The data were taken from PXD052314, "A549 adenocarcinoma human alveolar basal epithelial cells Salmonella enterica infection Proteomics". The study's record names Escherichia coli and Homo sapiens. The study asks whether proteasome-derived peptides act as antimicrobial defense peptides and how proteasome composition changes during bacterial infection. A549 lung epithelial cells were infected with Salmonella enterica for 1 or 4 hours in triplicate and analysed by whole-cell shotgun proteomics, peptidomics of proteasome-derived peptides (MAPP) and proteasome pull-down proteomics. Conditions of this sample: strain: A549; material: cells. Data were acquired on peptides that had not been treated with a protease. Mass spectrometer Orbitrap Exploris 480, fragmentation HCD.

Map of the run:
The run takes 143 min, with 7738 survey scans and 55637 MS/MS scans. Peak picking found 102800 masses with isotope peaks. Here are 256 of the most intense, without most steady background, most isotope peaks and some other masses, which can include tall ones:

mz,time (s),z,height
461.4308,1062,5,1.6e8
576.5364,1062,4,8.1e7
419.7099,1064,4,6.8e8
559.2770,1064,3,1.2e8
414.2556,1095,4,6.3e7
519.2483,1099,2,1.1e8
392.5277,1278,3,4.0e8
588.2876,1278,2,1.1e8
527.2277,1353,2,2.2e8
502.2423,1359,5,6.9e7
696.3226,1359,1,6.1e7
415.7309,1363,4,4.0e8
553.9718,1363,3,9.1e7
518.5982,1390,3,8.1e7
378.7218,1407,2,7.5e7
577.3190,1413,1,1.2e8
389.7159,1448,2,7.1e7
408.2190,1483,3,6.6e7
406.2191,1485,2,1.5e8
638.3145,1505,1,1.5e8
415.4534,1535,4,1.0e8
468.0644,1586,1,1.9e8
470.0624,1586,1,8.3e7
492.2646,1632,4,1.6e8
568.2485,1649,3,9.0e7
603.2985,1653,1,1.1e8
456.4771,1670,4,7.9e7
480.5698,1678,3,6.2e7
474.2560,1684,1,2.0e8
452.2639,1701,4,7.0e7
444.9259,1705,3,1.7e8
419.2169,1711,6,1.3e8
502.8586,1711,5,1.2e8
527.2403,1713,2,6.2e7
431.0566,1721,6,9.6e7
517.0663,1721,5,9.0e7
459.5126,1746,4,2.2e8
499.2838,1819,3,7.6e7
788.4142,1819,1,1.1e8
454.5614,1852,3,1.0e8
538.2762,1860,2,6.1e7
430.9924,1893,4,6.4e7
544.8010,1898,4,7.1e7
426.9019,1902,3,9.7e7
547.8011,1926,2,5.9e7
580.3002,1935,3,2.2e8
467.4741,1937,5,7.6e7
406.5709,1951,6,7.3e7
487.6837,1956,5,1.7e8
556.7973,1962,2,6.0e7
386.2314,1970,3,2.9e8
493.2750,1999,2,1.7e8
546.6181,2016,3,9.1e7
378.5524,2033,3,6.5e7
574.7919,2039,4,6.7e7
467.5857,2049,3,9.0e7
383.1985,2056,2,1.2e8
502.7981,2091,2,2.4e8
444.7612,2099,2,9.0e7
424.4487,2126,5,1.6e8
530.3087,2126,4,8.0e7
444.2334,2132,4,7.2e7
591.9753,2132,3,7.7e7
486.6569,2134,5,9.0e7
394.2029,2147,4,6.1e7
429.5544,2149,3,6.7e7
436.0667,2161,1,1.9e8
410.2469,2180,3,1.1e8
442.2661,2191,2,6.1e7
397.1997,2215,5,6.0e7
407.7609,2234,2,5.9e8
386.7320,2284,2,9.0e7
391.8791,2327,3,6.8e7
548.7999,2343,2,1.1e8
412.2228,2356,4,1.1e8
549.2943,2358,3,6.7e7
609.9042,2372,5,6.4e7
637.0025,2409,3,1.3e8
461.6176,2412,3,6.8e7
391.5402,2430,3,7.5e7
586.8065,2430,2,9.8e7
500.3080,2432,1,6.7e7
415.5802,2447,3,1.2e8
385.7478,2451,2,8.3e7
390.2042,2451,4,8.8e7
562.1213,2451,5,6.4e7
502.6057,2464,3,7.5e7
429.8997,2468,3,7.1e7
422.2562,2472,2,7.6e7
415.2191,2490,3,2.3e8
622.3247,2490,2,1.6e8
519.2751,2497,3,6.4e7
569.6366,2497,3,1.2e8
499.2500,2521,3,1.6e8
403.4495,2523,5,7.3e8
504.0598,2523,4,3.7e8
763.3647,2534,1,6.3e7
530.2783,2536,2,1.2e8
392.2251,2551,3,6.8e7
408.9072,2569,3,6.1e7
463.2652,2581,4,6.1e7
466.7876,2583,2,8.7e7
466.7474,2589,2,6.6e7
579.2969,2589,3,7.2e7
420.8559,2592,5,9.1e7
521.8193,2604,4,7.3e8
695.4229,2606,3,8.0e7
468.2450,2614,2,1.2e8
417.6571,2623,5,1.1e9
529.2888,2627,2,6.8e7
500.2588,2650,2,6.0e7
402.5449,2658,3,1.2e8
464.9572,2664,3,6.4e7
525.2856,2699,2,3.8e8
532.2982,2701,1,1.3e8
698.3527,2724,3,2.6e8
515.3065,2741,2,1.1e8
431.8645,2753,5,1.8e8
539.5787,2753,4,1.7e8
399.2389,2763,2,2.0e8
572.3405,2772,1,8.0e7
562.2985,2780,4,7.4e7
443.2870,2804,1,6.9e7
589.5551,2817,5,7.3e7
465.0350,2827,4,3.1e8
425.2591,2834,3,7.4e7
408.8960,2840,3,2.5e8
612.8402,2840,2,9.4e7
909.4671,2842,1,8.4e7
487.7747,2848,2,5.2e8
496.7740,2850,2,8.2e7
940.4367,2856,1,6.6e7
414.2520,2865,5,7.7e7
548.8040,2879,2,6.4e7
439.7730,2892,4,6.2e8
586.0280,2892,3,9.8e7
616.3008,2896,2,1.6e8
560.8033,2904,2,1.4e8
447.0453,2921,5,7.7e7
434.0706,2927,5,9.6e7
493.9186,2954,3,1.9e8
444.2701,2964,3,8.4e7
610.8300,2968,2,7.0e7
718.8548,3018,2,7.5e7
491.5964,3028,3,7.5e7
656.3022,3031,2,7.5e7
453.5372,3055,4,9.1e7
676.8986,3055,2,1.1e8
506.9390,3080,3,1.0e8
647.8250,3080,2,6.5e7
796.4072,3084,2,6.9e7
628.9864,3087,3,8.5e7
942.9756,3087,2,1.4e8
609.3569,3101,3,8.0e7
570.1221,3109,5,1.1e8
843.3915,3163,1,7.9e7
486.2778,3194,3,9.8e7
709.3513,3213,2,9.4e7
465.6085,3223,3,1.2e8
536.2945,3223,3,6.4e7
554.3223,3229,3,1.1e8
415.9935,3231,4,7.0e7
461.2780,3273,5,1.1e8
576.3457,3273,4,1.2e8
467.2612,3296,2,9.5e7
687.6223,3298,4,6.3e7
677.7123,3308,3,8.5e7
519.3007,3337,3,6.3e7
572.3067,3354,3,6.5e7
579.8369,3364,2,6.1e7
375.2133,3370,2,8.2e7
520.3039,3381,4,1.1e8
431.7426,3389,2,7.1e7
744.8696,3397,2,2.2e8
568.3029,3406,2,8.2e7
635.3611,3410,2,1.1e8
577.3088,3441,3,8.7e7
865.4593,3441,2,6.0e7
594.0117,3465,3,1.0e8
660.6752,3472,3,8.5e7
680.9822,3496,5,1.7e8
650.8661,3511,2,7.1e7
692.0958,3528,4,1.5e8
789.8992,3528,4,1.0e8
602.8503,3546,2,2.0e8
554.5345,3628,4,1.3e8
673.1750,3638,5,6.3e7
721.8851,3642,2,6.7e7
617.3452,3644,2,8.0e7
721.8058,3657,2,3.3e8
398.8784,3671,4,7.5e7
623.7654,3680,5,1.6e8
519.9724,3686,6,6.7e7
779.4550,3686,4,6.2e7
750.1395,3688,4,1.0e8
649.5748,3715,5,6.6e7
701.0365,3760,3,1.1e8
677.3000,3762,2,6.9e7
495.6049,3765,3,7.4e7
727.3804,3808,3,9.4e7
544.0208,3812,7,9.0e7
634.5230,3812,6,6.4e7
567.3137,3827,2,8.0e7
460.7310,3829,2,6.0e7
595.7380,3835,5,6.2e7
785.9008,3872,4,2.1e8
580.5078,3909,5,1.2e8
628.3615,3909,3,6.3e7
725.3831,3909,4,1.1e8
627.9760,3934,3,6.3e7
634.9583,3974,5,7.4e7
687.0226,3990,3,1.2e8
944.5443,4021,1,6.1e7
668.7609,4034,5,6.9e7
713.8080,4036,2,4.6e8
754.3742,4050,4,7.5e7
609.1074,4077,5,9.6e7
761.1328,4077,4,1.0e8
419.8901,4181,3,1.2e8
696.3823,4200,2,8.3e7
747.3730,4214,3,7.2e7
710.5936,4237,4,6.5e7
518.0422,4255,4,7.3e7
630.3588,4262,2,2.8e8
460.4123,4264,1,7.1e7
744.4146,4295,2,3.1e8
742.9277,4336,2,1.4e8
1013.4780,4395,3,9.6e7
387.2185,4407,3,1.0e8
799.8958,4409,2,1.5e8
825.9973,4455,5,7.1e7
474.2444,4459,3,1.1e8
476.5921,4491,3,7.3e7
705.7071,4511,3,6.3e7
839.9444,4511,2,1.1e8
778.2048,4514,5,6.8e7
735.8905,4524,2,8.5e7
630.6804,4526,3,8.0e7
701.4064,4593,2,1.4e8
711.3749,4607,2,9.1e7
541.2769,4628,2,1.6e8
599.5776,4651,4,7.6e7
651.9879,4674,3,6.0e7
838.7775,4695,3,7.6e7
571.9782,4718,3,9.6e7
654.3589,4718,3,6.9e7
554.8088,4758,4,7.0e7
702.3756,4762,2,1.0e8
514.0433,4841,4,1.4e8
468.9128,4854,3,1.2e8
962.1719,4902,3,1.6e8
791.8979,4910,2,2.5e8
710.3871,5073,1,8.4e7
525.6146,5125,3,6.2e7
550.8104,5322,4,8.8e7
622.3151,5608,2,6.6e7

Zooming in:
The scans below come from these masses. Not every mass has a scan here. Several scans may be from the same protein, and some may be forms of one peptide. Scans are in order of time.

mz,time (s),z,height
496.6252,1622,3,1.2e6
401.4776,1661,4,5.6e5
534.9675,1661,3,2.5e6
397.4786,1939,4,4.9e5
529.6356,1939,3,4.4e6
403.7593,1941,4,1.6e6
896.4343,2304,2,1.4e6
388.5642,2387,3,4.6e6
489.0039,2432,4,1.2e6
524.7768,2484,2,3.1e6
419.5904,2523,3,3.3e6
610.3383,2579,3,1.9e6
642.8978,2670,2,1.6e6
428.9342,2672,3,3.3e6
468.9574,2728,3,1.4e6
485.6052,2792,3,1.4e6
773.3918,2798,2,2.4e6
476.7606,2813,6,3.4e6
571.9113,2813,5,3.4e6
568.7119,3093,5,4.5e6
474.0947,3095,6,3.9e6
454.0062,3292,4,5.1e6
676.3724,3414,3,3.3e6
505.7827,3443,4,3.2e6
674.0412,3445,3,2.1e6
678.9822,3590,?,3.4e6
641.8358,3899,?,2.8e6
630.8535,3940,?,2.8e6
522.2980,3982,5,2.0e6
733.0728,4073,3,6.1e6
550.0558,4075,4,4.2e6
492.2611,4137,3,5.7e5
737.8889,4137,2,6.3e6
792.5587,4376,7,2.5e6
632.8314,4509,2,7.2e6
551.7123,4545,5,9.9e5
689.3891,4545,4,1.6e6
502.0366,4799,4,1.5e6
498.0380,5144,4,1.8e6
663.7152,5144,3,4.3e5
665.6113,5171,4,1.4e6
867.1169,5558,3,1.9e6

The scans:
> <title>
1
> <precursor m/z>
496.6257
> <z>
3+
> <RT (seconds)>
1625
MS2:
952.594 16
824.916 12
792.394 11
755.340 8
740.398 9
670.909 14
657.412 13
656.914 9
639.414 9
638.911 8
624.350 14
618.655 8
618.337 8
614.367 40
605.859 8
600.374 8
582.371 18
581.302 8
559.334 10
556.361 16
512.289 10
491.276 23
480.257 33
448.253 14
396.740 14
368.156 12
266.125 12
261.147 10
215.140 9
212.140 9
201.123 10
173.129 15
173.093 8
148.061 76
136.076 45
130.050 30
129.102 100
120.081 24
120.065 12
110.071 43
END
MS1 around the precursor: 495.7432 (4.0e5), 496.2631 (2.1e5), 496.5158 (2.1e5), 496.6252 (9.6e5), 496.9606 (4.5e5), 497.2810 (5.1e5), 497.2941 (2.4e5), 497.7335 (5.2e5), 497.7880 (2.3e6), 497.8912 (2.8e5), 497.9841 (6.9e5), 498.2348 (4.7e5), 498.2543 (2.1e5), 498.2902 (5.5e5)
Annotation: y1-H2O (130.050); y1 (148.061); b2-CH4SO (212.140); y2 (261.147); b5 (559.334); b12-NH3²⁺ (605.859); b12²⁺ (614.367); b13²⁺ (670.909)
Candidate: KM[Oxidation]IGIKKVQGGALE (about even, 60%)

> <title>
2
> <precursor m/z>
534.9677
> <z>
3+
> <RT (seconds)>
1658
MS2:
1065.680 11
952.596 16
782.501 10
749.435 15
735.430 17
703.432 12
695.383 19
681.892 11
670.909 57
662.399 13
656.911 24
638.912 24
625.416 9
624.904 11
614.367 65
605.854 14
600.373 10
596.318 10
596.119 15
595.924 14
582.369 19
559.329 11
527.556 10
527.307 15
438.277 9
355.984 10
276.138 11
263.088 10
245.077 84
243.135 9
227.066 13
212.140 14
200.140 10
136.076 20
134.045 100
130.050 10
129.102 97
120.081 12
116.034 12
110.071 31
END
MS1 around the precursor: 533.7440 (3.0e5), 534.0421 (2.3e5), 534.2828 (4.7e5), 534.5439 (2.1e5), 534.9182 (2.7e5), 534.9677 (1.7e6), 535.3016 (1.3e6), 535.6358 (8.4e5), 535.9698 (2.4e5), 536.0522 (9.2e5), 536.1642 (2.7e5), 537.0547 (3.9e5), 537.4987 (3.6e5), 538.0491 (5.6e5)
Annotation: y1-H2O (116.034); y1 (134.045); b2-CH4SO (212.140); LE internal (243.135); y2-H2O (245.077); y2 (263.088); b2 (276.138); b5 (559.329); b12-NH3²⁺ (605.854); b12²⁺ (614.367); b13-NH3²⁺ (662.399); b13²⁺ (670.909); b14²⁺ (735.430)
Candidate: KM[Oxidation]IGIKKVQGGALED (highly likely, 90%)

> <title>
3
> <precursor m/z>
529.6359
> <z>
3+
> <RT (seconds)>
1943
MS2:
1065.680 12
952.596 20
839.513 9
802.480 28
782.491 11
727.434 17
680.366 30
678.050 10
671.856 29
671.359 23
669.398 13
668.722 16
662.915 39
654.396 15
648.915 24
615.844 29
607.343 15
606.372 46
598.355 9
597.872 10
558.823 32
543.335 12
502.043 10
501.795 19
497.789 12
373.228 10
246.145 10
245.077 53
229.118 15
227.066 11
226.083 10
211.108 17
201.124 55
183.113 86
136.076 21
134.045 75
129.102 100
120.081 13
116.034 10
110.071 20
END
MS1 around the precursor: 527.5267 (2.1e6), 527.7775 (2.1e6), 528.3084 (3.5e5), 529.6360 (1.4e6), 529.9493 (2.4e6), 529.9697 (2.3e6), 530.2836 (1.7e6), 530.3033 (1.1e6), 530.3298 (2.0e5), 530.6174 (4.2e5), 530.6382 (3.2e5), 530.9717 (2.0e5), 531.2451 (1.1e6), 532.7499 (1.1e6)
Compared with scan 2, this peptide measures about 16.00 Da lighter. The peaks in common include scan 2's y1. Moved by the same mass, divided by the ion's charge: that scan's b5 to 543.335, b12²⁺ to 606.372, b13²⁺ to 662.915, b14²⁺ to 727.434.
Annotation: y1-H2O (116.034); y1 (134.045); y2-H2O (245.077); b3 (373.228); b5 (543.335); b12²⁺ (606.372); b13²⁺ (662.915); b14²⁺ (727.434)
Candidate: KMIGIKKVQGGALED (highly likely, 90%)

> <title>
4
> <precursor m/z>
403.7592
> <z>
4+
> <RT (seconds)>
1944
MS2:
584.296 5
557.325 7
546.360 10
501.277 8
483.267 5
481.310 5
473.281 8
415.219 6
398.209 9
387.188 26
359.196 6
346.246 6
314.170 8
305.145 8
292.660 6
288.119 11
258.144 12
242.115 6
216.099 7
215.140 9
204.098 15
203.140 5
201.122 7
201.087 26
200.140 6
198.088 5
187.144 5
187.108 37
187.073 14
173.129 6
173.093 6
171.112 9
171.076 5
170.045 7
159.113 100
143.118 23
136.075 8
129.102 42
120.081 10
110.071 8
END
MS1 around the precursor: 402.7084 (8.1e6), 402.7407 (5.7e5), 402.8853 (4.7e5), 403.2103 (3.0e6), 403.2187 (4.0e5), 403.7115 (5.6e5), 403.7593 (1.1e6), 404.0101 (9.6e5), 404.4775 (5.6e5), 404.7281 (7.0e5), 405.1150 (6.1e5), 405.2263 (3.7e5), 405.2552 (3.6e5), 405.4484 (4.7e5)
Annotation: a2 (143.118); b2 (171.112); y2-H2O (200.140); y2-NH3 (201.122); y3 (346.246); y13³⁺ (481.310); y5 (546.360)
Candidate: AVNKIKEIAVTVKKA (about even, 60%)

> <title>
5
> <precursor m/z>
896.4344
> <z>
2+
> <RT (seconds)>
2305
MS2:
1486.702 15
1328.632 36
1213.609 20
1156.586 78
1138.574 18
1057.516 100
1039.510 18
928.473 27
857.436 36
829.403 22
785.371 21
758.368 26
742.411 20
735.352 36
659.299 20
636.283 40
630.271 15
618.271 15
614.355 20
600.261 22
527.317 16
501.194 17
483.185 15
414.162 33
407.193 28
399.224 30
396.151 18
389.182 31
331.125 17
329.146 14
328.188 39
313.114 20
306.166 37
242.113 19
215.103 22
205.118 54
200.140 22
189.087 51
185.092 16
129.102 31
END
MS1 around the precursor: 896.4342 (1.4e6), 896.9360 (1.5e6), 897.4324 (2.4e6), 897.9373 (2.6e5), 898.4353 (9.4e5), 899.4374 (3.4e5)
Annotation: TS internal (189.087); AK internal (200.140); y2 (205.118); b2 (215.103); y3 (306.166); SQD-H2O internal (313.114); b3 (328.188); VGDG internal (329.146); SQD internal (331.125); b4 (399.224); b5 (527.317); b6 (614.355); y7-H2O (618.271); y7 (636.283); y8 (735.352); b7 (742.411); b16-H2O²⁺ (785.371); b8 (857.436); b9 (928.473); b10-H2O (1039.510); b10 (1057.516); b11-H2O (1138.574); b11 (1156.586); b12 (1213.609); b13 (1328.632); b15 (1486.702)
Candidate: VDIAKSQDAEVGDGTTSV (almost certain, 99%)

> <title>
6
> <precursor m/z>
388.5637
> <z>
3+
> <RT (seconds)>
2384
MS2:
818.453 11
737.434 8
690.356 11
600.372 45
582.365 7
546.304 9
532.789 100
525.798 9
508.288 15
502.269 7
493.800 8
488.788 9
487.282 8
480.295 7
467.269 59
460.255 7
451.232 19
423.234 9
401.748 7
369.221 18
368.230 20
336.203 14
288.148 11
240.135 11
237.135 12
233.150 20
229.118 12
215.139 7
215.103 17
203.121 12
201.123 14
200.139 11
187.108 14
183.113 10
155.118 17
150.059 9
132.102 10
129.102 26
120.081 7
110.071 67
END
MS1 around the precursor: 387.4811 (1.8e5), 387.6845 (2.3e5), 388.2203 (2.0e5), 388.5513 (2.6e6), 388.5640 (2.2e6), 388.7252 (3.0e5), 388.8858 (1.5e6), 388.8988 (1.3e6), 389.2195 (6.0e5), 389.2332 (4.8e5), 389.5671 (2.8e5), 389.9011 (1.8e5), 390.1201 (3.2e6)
Annotation: Imm-H (110.071); y1 (132.102); a2 (201.123); y2-H2O (215.139); b2 (229.118); y2 (233.150); PAA internal (240.135); VVH internal (336.203); PAAK internal (368.230); y7²⁺ (369.221); DVVH internal (451.232); b10-NH3²⁺ (508.288); y10²⁺ (525.798); b5-H2O (546.304); y6-H2O (582.365); y6 (600.372); y7 (737.434)
Candidate: LDVVHPAAKTL (almost certain, 99%)

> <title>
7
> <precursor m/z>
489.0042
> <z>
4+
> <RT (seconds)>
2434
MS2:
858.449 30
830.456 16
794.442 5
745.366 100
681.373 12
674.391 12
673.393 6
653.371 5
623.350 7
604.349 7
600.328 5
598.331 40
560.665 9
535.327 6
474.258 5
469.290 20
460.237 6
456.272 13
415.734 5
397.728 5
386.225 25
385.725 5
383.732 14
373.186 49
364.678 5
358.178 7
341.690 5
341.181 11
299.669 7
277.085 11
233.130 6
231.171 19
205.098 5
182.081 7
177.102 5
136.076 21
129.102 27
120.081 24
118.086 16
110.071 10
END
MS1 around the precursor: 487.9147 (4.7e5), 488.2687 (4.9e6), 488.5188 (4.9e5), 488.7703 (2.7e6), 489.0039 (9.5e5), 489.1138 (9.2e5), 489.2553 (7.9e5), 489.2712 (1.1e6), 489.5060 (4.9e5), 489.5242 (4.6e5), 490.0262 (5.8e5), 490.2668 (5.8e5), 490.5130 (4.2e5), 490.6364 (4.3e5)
Annotation: none
Candidate: not identified

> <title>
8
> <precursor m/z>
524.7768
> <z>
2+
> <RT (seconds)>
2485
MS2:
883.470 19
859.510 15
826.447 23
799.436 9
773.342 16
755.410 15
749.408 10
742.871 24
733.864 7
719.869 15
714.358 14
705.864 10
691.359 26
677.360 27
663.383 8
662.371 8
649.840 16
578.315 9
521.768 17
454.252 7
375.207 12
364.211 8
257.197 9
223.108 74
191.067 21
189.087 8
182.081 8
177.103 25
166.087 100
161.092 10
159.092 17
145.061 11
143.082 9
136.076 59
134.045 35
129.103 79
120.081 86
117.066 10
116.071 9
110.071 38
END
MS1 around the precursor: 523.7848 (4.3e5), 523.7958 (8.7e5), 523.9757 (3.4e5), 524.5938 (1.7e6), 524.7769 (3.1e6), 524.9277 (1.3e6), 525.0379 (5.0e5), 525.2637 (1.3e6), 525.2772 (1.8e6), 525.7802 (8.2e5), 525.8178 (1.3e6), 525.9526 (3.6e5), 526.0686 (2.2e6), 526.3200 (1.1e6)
Annotation: Imm-F (120.081); Imm-Y (136.076); y1 (166.087); y2 (223.108); b2 (257.197); b6 (755.410); b7 (826.447); b8 (883.470)
Candidate: KKTFSYAGF (almost certain, 99%)

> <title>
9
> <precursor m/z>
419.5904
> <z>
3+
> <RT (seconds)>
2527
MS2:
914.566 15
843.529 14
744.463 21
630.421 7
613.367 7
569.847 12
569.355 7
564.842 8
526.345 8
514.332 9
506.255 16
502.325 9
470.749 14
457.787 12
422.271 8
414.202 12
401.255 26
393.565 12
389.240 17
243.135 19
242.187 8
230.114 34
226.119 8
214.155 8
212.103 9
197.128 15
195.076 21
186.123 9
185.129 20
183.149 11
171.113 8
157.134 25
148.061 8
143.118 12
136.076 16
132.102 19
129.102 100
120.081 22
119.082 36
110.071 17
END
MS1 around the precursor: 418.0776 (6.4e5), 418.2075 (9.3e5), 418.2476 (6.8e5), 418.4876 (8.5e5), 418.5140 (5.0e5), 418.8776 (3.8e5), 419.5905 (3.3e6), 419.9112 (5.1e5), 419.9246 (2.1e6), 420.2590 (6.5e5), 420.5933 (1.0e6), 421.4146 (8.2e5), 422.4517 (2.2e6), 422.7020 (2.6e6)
Annotation: y1 (132.102); b2-H2O (212.103); b2 (230.114); y2-H2O (243.135); y3 (389.240); y7²⁺ (422.271); y8²⁺ (457.787); y4 (502.325); y9²⁺ (514.332); y10-H2O²⁺ (569.355); y10-NH3²⁺ (569.847); y5 (630.421); y6 (744.463); y7 (843.529); y8 (914.566)
Candidate: TQLAVNKIKEI (almost certain, 99%)

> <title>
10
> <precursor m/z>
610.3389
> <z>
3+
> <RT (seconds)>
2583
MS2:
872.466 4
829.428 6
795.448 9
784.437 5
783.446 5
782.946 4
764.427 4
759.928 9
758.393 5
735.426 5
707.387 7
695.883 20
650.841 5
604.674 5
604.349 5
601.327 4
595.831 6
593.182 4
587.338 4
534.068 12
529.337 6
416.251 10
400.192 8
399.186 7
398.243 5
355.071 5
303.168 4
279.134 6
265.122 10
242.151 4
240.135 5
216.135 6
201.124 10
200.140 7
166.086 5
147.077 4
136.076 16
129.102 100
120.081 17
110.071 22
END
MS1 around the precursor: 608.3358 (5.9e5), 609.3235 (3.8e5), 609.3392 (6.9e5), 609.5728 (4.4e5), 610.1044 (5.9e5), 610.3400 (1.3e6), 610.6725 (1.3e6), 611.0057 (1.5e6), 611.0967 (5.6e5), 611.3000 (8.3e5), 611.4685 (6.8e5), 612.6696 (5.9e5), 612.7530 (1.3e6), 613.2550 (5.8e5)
Annotation: Imm-F (120.081); a2 (147.077); y2-CH4SO (201.124); y2 (265.122); b3 (303.168); b4-H2O (398.243); b4 (416.251); b5 (529.337); b11-NH3²⁺ (601.327); y11²⁺ (650.841); y12²⁺ (707.387); y6 (758.393); b14²⁺ (782.946); b14²⁺ M+1 (783.446); y7 (829.428)
Candidate: SSKLISQQKAFFAKM[Oxidation]V (highly likely, 90%)

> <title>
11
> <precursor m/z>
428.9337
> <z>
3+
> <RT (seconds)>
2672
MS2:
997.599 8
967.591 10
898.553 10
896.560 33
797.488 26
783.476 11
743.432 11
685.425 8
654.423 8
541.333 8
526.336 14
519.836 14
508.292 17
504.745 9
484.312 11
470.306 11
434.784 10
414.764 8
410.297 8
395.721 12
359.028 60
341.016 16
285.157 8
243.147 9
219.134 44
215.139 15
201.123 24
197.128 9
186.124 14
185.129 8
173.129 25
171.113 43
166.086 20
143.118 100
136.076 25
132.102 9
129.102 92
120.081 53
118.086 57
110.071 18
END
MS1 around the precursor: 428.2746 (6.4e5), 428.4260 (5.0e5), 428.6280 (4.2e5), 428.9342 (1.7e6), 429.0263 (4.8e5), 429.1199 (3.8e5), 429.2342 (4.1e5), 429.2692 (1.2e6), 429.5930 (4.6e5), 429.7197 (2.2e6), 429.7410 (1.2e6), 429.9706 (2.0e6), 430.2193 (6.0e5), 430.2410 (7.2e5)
Annotation: y1 (118.086); a2 (143.118); b2 (171.113); IA internal (185.129); y2-H2O (201.123); y2 (219.134); NK internal (243.147); b3 (285.157); y5-H2O (484.312); b5 (526.336); b6 (654.423); b7 (783.476); b8 (896.560); b9 (967.591)
Candidate: AVNKIKEIAVTV (almost certain, 99%)

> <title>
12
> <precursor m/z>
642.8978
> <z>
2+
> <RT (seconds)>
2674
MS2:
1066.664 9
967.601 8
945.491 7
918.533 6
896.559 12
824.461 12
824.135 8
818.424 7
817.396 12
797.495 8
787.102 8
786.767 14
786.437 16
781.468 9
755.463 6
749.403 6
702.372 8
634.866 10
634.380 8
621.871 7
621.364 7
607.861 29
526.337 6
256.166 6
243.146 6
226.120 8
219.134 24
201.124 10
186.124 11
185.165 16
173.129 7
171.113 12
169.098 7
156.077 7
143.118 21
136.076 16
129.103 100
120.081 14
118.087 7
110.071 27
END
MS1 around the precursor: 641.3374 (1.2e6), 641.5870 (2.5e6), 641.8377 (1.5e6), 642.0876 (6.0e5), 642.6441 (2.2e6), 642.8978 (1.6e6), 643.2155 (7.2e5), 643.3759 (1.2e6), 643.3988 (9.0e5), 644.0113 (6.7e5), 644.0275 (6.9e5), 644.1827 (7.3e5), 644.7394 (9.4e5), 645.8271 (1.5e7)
Same neutral mass as scan 11, at another charge and at about the same time. The peaks in common include that scan's b2, b5, b8, b9, y1 and y2.
Annotation: y1 (118.087); a2 (143.118); b2 (171.113); y2-H2O (201.124); y2 (219.134); b5 (526.337); p-NH3²⁺ (634.380); b8 (896.559); b9 (967.601); b10 (1066.664)
Candidate: AVNKIKEIAVTV (almost certain, 99%)

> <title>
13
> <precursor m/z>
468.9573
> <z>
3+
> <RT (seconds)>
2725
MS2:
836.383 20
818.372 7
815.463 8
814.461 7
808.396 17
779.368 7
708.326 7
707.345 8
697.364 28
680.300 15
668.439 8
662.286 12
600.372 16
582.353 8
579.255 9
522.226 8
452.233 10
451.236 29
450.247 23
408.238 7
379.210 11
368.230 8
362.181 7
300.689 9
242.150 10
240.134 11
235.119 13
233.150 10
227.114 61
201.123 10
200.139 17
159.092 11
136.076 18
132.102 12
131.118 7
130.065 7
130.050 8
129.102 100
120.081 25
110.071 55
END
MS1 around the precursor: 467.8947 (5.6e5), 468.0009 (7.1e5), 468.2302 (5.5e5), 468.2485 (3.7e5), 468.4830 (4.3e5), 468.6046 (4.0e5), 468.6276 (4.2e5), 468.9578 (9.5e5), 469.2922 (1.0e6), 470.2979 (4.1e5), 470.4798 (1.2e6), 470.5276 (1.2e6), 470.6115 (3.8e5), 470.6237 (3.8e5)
Against scan 6, this peptide measures about 241.18 Da heavier. The peaks in common include that scan's y1, y2 and y6.
Annotation: Imm-H (110.071); y1 (132.102); y2 (233.150); y6²⁺ (300.689); y6 (600.372); b6 (668.439)
Candidate: KLLDVVHPAAKTL (highly likely, 90%)

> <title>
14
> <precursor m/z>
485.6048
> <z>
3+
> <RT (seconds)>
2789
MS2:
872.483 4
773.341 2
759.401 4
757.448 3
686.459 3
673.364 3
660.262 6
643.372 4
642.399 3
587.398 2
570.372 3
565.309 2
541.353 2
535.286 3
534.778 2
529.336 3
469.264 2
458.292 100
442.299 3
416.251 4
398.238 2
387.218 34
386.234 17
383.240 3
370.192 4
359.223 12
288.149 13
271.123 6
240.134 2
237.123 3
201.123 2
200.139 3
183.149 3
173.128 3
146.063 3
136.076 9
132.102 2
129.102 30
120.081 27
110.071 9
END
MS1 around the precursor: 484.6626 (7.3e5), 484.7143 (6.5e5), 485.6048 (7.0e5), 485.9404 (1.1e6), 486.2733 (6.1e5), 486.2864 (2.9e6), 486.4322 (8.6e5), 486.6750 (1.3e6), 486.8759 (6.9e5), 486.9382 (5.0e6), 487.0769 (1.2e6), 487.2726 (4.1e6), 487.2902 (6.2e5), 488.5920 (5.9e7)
Annotation: Imm-F (120.081); y2 (237.123); b4-H2O (398.238); b4 (416.251); b5 (529.336); b8 (872.483)
Candidate: SSKLISQQKAFFA (highly likely, 90%)

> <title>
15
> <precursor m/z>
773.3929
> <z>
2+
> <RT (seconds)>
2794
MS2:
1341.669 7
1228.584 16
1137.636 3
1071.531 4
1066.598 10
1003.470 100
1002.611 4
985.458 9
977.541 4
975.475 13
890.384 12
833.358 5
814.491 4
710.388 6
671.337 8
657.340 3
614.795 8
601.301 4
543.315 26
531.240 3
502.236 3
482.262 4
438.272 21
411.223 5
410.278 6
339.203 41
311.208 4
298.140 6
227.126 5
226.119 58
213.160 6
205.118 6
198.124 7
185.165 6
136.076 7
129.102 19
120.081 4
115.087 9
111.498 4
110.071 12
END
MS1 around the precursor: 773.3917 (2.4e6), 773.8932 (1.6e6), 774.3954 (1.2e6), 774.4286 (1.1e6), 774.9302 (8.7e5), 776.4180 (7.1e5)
Annotation: LV-CO internal (185.165); PQ-CO internal (198.124); y2 (205.118); LV internal (213.160); PQ internal (226.119); b3-NH3 (298.140); IPQ internal (339.203); PQLV internal (438.272); b10²⁺ (502.236); b5 (531.240); y5 (543.315); b12²⁺ (614.795); b13²⁺ (671.337); b8 (833.358); b9 (890.384); a10 (975.475); b10-H2O (985.458); b10 (1003.470); b12 (1228.584); b13 (1341.669)
Candidate: KEGTDSSQGIPQLVS (highly likely, 90%)

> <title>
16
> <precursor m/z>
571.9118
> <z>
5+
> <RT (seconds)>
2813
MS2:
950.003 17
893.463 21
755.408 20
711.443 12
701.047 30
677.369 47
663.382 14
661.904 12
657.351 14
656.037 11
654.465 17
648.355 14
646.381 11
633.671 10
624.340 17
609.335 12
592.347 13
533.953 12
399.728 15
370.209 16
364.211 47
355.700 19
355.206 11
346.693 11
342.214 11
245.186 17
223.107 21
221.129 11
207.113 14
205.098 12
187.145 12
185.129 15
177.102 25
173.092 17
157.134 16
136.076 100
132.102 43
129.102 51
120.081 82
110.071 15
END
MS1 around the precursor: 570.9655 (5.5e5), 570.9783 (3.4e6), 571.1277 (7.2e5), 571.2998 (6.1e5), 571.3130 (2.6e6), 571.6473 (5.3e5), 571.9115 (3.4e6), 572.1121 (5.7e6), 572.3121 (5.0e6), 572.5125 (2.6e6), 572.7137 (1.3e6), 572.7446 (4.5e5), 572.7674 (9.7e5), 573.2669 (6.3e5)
Annotation: Imm-H (110.071); Imm-F (120.081); b2²⁺ (129.102); y1 (132.102); Imm-Y (136.076); IA-CO internal (157.134); GF-CO internal (177.102); IA internal (185.129); GF internal (205.098); y2 (245.186); b5 (592.347); y15³⁺ (609.335); y17³⁺ (677.369); y18³⁺ (701.047); y12²⁺ (711.443); b6 (755.408)
Candidate: KKTFSYAGFEM[Oxidation]QPKKYHNPKIALL (highly likely, 90%)

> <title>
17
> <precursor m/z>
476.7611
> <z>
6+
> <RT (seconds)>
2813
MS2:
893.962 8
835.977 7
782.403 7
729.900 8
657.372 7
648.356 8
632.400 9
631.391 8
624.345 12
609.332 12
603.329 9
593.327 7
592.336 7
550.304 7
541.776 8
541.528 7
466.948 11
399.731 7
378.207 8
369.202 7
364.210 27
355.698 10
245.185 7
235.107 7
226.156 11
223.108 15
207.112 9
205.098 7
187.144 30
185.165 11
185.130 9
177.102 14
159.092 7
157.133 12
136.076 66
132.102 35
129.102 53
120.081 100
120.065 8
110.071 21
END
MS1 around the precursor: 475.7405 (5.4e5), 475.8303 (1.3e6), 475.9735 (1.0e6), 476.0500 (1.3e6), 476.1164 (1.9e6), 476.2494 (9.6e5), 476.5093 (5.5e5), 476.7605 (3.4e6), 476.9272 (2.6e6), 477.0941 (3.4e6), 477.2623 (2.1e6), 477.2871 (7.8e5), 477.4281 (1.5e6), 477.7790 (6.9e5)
The same neutral mass as scan 16, in a different charge state and at about the same time. Recurring here: scan 16's b2²⁺, b5, y1, y2 and y15³⁺.
Annotation: Imm-H (110.071); Imm-F (120.081); b2²⁺ (129.102); y1 (132.102); Imm-Y (136.076); IA-CO internal (157.133); GF-CO internal (177.102); IA internal (185.130); GF internal (205.098); FS-CO internal (207.112); PK internal (226.156); FS internal (235.107); y2 (245.185); b6-H2O²⁺ (369.202); b6²⁺ (378.207); b5 (592.336); y15³⁺ (609.332)
Candidate: KKTFSYAGFEM[Oxidation]QPKKYHNPKIALL (highly likely, 90%)

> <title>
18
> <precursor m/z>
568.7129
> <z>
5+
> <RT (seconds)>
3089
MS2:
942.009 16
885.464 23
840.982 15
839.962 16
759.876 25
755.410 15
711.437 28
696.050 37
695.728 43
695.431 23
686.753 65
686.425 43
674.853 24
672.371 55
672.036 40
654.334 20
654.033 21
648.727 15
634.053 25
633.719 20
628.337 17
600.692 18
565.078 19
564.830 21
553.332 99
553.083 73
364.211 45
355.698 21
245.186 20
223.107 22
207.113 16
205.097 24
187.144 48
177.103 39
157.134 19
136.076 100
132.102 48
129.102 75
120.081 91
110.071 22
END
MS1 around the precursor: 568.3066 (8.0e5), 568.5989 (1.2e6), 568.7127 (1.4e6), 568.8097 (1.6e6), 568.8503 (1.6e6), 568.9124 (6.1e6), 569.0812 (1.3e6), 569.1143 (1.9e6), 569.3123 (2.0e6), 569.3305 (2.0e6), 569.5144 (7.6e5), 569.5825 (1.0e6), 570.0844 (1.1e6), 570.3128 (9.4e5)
Relative to scan 16, the neutral mass is about 15.99 Da lighter. Recurring here: that scan's b2²⁺, b6, y1, y2 and y12²⁺. Moved by the same mass, divided by the ion's charge: that scan's y17³⁺ to 672.036.
Annotation: Imm-H (110.071); Imm-F (120.081); b2²⁺ (129.102); y1 (132.102); Imm-Y (136.076); y2 (245.186); y17³⁺ (672.036); y17³⁺ M+1 (672.371); y12²⁺ (711.437); b6 (755.410); y14²⁺ (840.982)
Candidate: KKTFSYAGFEMQPKKYHNPKIALL (highly likely, 90%)

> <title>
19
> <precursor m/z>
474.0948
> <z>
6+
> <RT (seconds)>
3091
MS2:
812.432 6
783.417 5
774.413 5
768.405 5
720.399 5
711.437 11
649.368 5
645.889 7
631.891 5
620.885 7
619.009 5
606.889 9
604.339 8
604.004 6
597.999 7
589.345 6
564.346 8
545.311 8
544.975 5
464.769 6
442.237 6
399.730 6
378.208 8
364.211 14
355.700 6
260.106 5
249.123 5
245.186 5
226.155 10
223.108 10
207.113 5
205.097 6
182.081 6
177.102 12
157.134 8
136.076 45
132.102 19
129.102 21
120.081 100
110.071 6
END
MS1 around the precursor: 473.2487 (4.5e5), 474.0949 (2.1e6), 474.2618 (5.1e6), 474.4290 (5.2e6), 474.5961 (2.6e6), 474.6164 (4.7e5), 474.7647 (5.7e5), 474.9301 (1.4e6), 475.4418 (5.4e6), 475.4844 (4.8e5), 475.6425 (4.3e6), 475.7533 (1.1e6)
The same neutral mass as scan 18, at another charge and at about the same time. Shared peaks include that scan's b2²⁺, y1, y2 and y12²⁺.
Annotation: Imm-H (110.071); Imm-F (120.081); b2²⁺ (129.102); y1 (132.102); Imm-Y (136.076); GF-CO internal (177.102); GF internal (205.097); PK internal (226.155); y2 (245.186); TF internal (249.123); MQ internal (260.106); b6²⁺ (378.208); b8²⁺ (442.237); y15³⁺ (604.004); y15³⁺ M+1 (604.339); y12²⁺ (711.437)
Candidate: KKTFSYAGFEMQPKKYHNPKIALL (highly likely, 90%)

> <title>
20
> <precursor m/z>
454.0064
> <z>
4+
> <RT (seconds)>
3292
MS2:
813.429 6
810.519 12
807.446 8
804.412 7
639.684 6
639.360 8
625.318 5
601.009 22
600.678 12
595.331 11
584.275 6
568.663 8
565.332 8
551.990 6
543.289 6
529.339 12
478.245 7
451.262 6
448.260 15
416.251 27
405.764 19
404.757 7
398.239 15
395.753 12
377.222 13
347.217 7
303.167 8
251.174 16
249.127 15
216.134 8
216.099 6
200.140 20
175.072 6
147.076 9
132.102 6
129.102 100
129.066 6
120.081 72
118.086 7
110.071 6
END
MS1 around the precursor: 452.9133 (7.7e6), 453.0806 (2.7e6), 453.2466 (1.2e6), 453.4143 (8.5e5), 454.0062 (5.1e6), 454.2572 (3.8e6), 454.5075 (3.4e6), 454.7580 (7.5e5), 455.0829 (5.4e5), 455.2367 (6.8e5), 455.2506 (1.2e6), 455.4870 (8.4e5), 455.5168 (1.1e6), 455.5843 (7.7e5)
Relative to scan 10, the neutral mass is about 16.00 Da lighter. The peaks in common include scan 10's b3, b4 and b5. Shifted by that mass: that scan's y2 to 249.127, y7 to 813.429.
Annotation: y1 (118.086); Imm-F (120.081); a2 (147.076); b2 (175.072); y2 (249.127); b3 (303.167); y3 (377.222); b4-H2O (398.239); b4 (416.251); y4 (448.260); b5 (529.339); y5 (595.331); y7 (813.429)
Candidate: SSKLISQQKAFFAKMV (almost certain, 99%)

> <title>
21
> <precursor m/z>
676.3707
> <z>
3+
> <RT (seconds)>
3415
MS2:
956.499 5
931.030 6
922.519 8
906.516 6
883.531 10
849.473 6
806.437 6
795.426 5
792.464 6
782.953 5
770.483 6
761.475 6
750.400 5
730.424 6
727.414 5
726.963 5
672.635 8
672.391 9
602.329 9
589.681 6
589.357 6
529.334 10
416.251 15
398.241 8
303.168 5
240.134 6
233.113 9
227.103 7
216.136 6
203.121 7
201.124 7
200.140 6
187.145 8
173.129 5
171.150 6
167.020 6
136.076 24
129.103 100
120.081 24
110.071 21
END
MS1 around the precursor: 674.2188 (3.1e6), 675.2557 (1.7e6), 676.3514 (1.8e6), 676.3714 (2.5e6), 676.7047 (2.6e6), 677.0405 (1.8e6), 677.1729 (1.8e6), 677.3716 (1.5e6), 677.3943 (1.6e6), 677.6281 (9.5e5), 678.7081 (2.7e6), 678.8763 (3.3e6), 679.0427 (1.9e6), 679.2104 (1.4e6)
Against scan 20, the neutral mass is about 214.09 Da heavier. Recurring here: that scan's b3, b4 and b5.
Annotation: Imm-F (120.081); y2 (233.113); b3 (303.168); b4-H2O (398.241); b4 (416.251); b5 (529.334); b14²⁺ (782.953); y14²⁺ (806.437); y8 (956.499)
Candidate: SSKLISQQKAFFAKMVVD (highly likely, 90%)

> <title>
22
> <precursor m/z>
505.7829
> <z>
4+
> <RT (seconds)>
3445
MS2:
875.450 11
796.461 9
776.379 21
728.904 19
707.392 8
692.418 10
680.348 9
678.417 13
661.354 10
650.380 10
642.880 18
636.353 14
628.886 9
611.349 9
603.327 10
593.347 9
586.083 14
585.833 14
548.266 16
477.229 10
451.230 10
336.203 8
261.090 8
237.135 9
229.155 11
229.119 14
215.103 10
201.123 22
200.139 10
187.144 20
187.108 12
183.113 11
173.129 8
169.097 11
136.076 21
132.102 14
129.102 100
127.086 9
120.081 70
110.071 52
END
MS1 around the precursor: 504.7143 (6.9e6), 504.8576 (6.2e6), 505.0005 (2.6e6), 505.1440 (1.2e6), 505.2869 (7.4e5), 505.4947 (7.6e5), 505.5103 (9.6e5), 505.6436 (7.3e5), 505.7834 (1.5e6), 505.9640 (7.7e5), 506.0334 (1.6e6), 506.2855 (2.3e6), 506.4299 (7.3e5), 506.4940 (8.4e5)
Annotation: Imm-H (110.071); a2 (201.123); b2 (229.119); VVH internal (336.203); DVVH internal (451.230); y4 (477.229); y5 (548.266); y18³⁺ (636.353); b6 (661.354); y14²⁺ (728.904); y7 (776.379); y8 (875.450)
Candidate: LDVVHPAAKTLVDIAKSQD (highly likely, 90%)

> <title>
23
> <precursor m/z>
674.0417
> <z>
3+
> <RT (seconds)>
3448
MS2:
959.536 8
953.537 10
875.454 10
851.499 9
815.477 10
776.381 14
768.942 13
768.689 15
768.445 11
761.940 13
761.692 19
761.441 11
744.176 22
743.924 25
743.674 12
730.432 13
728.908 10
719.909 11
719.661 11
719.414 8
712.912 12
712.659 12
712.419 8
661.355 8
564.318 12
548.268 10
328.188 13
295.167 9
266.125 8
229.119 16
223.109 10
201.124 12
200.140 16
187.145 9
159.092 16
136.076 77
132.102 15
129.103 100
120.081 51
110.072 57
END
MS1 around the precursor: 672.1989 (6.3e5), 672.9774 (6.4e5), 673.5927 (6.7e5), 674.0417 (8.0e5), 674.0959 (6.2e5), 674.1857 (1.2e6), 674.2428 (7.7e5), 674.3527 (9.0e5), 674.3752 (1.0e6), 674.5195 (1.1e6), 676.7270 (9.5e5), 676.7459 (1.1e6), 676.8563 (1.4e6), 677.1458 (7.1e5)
The same neutral mass as scan 22, in a different charge state and at about the same time. Recurring here: scan 22's b2, y5, y7, y8 and y14²⁺.
Annotation: Imm-H (110.072); a2 (201.124); b2 (229.119); y5-NH3²⁺ (266.125); b3 (328.188); y5 (548.268); b5 (564.318); y14-H2O²⁺ (719.909); y14²⁺ (728.908); y7 (776.381); y8 (875.454)
Candidate: LDVVHPAAKTLVDIAKSQD (highly likely, 90%)

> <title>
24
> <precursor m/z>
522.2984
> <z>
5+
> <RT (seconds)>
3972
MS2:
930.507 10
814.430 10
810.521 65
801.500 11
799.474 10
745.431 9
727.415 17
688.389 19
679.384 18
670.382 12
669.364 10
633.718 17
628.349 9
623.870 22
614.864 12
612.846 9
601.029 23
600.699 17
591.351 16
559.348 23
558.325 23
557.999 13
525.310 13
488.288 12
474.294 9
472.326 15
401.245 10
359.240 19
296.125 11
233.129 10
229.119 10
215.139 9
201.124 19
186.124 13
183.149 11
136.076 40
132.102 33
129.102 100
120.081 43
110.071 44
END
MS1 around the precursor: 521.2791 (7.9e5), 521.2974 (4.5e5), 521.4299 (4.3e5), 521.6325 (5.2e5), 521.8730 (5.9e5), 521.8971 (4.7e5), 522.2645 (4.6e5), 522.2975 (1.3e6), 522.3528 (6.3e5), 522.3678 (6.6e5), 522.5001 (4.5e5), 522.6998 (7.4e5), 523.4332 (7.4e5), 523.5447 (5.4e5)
Annotation: Imm-H (110.071); Imm-F (120.081); Imm-Y (136.076); VE-CO internal (201.124); VE internal (229.119); y3 (359.240); y4 (472.326); y8²⁺ (474.294); VKPY internal (488.288); y10²⁺ (559.348); y11-H2O²⁺ (614.864); y11²⁺ (623.870); b5-H2O (628.349); y12-H2O²⁺ (679.384); y12²⁺ (688.389); b6-H2O (727.415); b6 (745.431); y7 (810.521)
Candidate: EFLKQVKPYVEEGLHPQIIIRA (highly likely, 90%)

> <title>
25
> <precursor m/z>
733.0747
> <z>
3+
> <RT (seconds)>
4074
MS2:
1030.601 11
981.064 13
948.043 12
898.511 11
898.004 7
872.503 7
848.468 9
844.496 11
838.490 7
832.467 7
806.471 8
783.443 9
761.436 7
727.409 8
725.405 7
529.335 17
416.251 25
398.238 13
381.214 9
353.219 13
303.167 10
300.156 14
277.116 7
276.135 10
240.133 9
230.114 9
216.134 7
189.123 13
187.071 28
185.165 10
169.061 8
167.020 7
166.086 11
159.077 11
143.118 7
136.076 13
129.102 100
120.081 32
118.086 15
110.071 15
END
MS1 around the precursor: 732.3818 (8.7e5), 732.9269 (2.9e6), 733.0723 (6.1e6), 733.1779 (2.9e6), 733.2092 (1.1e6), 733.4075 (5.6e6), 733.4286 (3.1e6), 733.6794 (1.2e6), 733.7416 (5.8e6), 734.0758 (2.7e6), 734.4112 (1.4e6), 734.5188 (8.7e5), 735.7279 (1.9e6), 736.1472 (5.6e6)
Relative to scan 21, this peptide measures about 170.11 Da heavier. Recurring here: scan 21's b3, b4 and b5.
Annotation: y1 (118.086); Imm-F (120.081); y2 (189.123); b3 (303.167); y7²⁺ (381.214); b4-H2O (398.238); b4 (416.251); b5 (529.335); y8 (832.467); b15²⁺ (848.468); b16²⁺ (898.004); b16²⁺ M+1 (898.511)
Candidate: SSKLISQQKAFFAKMVVDAV (almost certain, 99%)

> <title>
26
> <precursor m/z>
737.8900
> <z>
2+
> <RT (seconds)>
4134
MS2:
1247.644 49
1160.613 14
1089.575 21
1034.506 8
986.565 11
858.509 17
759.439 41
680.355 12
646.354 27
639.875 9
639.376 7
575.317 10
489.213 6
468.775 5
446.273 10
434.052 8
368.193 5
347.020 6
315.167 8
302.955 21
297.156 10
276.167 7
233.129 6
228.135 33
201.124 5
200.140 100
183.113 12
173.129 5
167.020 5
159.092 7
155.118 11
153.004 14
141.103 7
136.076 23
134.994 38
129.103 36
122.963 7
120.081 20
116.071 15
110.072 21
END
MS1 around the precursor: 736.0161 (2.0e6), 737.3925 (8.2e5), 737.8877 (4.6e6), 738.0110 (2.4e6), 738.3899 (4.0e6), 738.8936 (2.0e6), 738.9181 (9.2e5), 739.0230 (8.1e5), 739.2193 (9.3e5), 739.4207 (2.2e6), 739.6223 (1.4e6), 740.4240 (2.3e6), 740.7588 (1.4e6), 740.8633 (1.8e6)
Annotation: IS-CO internal (173.129); IS-H2O internal (183.113); a2 (200.140); IS internal (201.124); b2 (228.135); y2 (276.167); b3-H2O (297.156); b3 (315.167); b4-H2O (368.193); y4 (446.273); b5 (489.213); y5 (575.317); y6 (646.354); y7 (759.439); y8 (858.509); y9 (986.565); y10 (1089.575); y11 (1160.613); y12 (1247.644)
Candidate: NISACQVIAEAVRT (almost certain, 99%)

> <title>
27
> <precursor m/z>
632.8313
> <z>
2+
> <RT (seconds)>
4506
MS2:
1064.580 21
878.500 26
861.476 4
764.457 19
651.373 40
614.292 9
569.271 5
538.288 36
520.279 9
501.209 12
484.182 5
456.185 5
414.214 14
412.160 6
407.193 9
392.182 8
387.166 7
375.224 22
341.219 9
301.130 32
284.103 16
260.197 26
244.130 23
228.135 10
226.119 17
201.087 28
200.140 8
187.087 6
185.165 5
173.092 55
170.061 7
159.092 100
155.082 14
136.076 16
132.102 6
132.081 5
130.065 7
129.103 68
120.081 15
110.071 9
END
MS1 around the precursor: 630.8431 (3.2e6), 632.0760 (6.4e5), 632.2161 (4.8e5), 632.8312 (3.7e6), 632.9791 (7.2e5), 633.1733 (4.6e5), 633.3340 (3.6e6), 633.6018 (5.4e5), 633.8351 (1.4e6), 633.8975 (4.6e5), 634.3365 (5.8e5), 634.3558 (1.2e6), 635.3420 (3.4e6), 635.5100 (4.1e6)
Annotation: y1 (132.102); Imm-Y (136.076); Imm-W (159.092); a2 (173.092); NI-CO internal (200.140); b2 (201.087); NI internal (228.135); DK internal (244.130); y2 (260.197); WN internal (301.130); NIL internal (341.219); y3 (375.224); b3 (387.166); LYD internal (392.182); YDK internal (407.193); WNI internal (414.214); b4-NH3 (484.182); b4 (501.209); y4-H2O (520.279); y4 (538.288); b5 (614.292); y5 (651.373); y6 (764.457); y7-NH3 (861.476); y7 (878.500); y8 (1064.580)
Candidate: AEWNILYDKL (almost certain, 99%)

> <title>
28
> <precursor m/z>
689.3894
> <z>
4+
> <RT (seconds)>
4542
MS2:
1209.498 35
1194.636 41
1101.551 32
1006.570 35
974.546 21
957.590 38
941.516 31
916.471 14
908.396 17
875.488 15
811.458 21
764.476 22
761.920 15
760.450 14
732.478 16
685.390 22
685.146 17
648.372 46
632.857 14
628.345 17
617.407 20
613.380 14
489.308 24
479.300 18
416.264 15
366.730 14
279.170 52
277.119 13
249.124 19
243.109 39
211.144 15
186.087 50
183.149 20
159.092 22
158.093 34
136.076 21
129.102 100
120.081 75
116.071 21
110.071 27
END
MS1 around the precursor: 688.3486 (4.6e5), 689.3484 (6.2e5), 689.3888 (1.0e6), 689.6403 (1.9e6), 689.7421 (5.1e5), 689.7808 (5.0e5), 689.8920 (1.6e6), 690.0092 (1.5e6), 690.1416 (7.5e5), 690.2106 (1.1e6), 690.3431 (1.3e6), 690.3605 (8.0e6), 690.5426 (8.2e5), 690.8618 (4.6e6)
Annotation: Imm-H (110.071); Imm-F (120.081); Imm-Y (136.076); a2 (249.124); b2 (277.119); y8²⁺ (479.300); b5-H2O (628.345); y6 (732.478); y13²⁺ (761.920); y14²⁺ (811.458); y16²⁺ (941.516); y8 (957.590)
Candidate: EFLKQVKPYVEEGLHPQIIIRAF (highly likely, 90%)
Probable co-eluting peptide: NAGMNQFKPIFL [z=2] - b2 (186.087); b3 (243.109); y2 (279.170); y4 (489.308); y5 (617.407); y6 (764.476); y8 (1006.570); b10 (1101.551); y10 (1194.636)

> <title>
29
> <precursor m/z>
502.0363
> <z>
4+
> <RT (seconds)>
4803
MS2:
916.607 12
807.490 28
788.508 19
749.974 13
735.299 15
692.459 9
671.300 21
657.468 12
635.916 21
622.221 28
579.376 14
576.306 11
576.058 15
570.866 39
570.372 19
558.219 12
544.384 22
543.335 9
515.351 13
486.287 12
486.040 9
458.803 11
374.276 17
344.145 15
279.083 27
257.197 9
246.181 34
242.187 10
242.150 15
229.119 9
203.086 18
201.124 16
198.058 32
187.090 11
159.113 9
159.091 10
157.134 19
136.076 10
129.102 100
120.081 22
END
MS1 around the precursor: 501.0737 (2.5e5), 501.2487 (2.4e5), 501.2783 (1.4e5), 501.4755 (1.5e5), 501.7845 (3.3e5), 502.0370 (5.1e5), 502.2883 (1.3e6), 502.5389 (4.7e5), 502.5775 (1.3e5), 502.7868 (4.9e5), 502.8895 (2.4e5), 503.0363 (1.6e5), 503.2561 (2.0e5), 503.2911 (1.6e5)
Annotation: LD-CO internal (201.124); LD internal (229.119); LQ internal (242.150); LK internal (242.187); y2 (246.181); KK internal (257.197); b2 (279.083); LDD internal (344.145); y3 (374.276); y8²⁺ (458.803); p-CH4SO⁴⁺ (486.040); p-CH4SO⁴⁺ M+1 (486.287); y9²⁺ (515.351); y5 (544.384); b5-CH4SO (558.219); y10-NH3²⁺ (570.866); y10²⁺ (579.376); b5 (622.221); y11²⁺ (635.916); y6 (657.468); y12²⁺ (692.459); b6 (735.299); y13²⁺ (749.974); y7 (788.508); y14²⁺ (807.490); y8 (916.607)
Candidate: M[Oxidation]MLDDLLQLKMIGIKKV (about even, 60%); else MM[Oxidation]LDDLLQLKMIGIKKV (about even, 40%)

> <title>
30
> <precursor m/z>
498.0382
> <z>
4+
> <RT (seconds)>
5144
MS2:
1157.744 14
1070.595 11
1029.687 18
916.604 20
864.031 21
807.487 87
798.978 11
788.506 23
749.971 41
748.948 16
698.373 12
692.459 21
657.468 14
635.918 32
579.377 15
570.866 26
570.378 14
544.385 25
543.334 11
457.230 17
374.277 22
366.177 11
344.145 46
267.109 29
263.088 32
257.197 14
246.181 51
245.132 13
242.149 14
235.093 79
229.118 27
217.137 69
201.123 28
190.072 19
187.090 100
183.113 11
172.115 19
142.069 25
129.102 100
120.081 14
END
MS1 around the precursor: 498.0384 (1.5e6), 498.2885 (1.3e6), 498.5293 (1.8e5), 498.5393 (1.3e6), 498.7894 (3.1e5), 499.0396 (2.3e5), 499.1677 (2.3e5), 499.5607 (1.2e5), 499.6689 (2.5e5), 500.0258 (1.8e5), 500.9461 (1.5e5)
Annotation: LD-CO internal (201.123); ML-CO internal (217.137); LD internal (229.118); a2 (235.093); LQ internal (242.149); ML internal (245.132); y2 (246.181); KK internal (257.197); b2 (263.088); LDD internal (344.145); y3 (374.277); LDDL internal (457.230); y5 (544.385); y10-NH3²⁺ (570.866); y10²⁺ (579.377); y11²⁺ (635.918); y6 (657.468); y12²⁺ (692.459); y13²⁺ (749.971); y7 (788.506); y14-NH3²⁺ (798.978); y14²⁺ (807.487); y15²⁺ (864.031); y8 (916.604); y9 (1029.687); y10 (1157.744)
Candidate: MMLDDLLQLKMIGIKKV (almost certain, 99%)

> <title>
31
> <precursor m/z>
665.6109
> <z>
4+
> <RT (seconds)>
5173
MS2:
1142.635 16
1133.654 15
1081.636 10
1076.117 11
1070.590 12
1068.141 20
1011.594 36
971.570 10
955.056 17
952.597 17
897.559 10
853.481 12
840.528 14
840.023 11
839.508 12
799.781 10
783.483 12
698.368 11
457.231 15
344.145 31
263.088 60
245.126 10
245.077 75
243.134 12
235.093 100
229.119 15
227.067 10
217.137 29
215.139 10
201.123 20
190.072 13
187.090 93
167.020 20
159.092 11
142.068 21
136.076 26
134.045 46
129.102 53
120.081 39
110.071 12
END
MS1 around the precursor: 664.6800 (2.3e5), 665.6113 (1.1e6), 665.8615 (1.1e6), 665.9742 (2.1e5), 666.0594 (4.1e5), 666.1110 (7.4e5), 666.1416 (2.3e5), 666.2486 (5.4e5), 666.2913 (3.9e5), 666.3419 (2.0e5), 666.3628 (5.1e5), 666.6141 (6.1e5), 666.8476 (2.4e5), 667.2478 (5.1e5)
Annotation: y1 (134.045); a2 (235.093); b2-H2O (245.077); b2 (263.088); LDD internal (344.145); LDDL internal (457.231); b22³⁺ (799.781); y20-H2O²⁺ (1076.117); b21²⁺ (1142.635)
Candidate: MMLDDLLQLKMIGIKKVQGGALED (about even, 60%)

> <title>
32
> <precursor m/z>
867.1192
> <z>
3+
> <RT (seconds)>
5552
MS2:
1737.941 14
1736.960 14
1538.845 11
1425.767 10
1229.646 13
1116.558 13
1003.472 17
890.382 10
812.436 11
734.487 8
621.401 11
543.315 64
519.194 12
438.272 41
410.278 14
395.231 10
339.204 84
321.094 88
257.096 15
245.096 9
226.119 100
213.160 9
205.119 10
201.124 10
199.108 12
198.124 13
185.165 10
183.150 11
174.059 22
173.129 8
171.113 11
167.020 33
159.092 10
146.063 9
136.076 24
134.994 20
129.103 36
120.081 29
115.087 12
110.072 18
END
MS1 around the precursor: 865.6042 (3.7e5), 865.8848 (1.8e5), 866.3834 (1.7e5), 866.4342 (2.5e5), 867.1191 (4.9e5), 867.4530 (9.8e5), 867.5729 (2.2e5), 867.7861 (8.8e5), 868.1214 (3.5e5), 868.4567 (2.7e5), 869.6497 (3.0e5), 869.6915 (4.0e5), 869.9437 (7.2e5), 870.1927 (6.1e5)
Annotation: a1 (146.063); b1 (174.059); y2 (205.119); b2-CH4SO (257.096); b2 (321.094); IPQ internal (339.204); PTPV internal (395.231); PQLV internal (438.272); b4 (519.194); y5 (543.315); PTPVIL internal (621.401)
Candidate: [Acetyl]-MM[Oxidation]PTPVILLKEGTDSSQGIPQLVS (about even, 55%)

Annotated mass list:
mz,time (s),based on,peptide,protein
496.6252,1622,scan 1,KM[Oxidation]IGIKKVQGGALE (uncertain),"CCT7, if the peptide is right"
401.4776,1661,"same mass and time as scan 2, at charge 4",KM[Oxidation]IGIKKVQGGALED,CCT7
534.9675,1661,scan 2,KM[Oxidation]IGIKKVQGGALED,CCT7
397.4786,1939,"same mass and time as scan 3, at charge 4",KMIGIKKVQGGALED,CCT7
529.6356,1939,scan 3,KMIGIKKVQGGALED,CCT7
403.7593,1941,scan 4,AVNKIKEIAVTVKKA (uncertain),"CCT7, if the peptide is right"
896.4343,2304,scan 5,VDIAKSQDAEVGDGTTSV,CCT7
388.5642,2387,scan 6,LDVVHPAAKTL,CCT7
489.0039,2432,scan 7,unassigned,-
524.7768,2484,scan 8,KKTFSYAGF,CCT7
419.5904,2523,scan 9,TQLAVNKIKEI,CCT7
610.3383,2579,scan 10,SSKLISQQKAFFAKM[Oxidation]V,CCT7
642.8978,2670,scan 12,AVNKIKEIAVTV,CCT7
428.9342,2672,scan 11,AVNKIKEIAVTV,CCT7
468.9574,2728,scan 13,KLLDVVHPAAKTL,CCT7
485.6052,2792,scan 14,SSKLISQQKAFFA,CCT7
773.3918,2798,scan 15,KEGTDSSQGIPQLVS,CCT7
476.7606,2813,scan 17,KKTFSYAGFEM[Oxidation]QPKKYHNPKIALL,CCT7
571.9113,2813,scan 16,KKTFSYAGFEM[Oxidation]QPKKYHNPKIALL,CCT7
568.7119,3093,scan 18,KKTFSYAGFEMQPKKYHNPKIALL,CCT7
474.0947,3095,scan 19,KKTFSYAGFEMQPKKYHNPKIALL,CCT7
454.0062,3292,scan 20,SSKLISQQKAFFAKMV,CCT7
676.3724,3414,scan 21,SSKLISQQKAFFAKMVVD,CCT7
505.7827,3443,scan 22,LDVVHPAAKTLVDIAKSQD,CCT7
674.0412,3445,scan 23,LDVVHPAAKTLVDIAKSQD,CCT7
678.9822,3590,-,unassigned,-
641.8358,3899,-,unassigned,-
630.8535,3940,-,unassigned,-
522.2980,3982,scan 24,EFLKQVKPYVEEGLHPQIIIRA,CCT7
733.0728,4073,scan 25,SSKLISQQKAFFAKMVVDAV,CCT7
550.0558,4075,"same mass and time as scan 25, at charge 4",SSKLISQQKAFFAKMVVDAV,CCT7
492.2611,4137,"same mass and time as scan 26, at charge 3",NISACQVIAEAVRT,CCT7
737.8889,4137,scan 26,NISACQVIAEAVRT,CCT7
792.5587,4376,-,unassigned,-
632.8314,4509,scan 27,AEWNILYDKL,CCT7
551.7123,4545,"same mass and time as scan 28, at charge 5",EFLKQVKPYVEEGLHPQIIIRAF,CCT7
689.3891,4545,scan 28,EFLKQVKPYVEEGLHPQIIIRAF,CCT7
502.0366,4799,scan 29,M[Oxidation]MLDDLLQLKMIGIKKV (site uncertain),CCT7
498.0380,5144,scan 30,MMLDDLLQLKMIGIKKV,CCT7
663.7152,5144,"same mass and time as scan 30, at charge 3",MMLDDLLQLKMIGIKKV,CCT7
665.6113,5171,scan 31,MMLDDLLQLKMIGIKKVQGGALED (uncertain),"CCT7, if the peptide is right"
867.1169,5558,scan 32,[Acetyl]-MM[Oxidation]PTPVILLKEGTDSSQGIPQLVS (uncertain),"CCT7, if the peptide is right"

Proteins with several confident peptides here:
- Scans 2, 3, 5, 6, 8, 9, 10, 11, 12, 13, 14, 15, 16, 17, 18, 19, 20, 21, 22, 23, 24, 25, 26, 27, 28, 29 and 30: 19 peptides of T-complex protein 1 subunit eta (CCT7, Q99832). These scans cover residues 10-38, 67-97, 103-125, 129-143, 164-207, 217-240 and 269-278 of its 543 residues. Scans 1, 4, 31 and 32 may belong here too.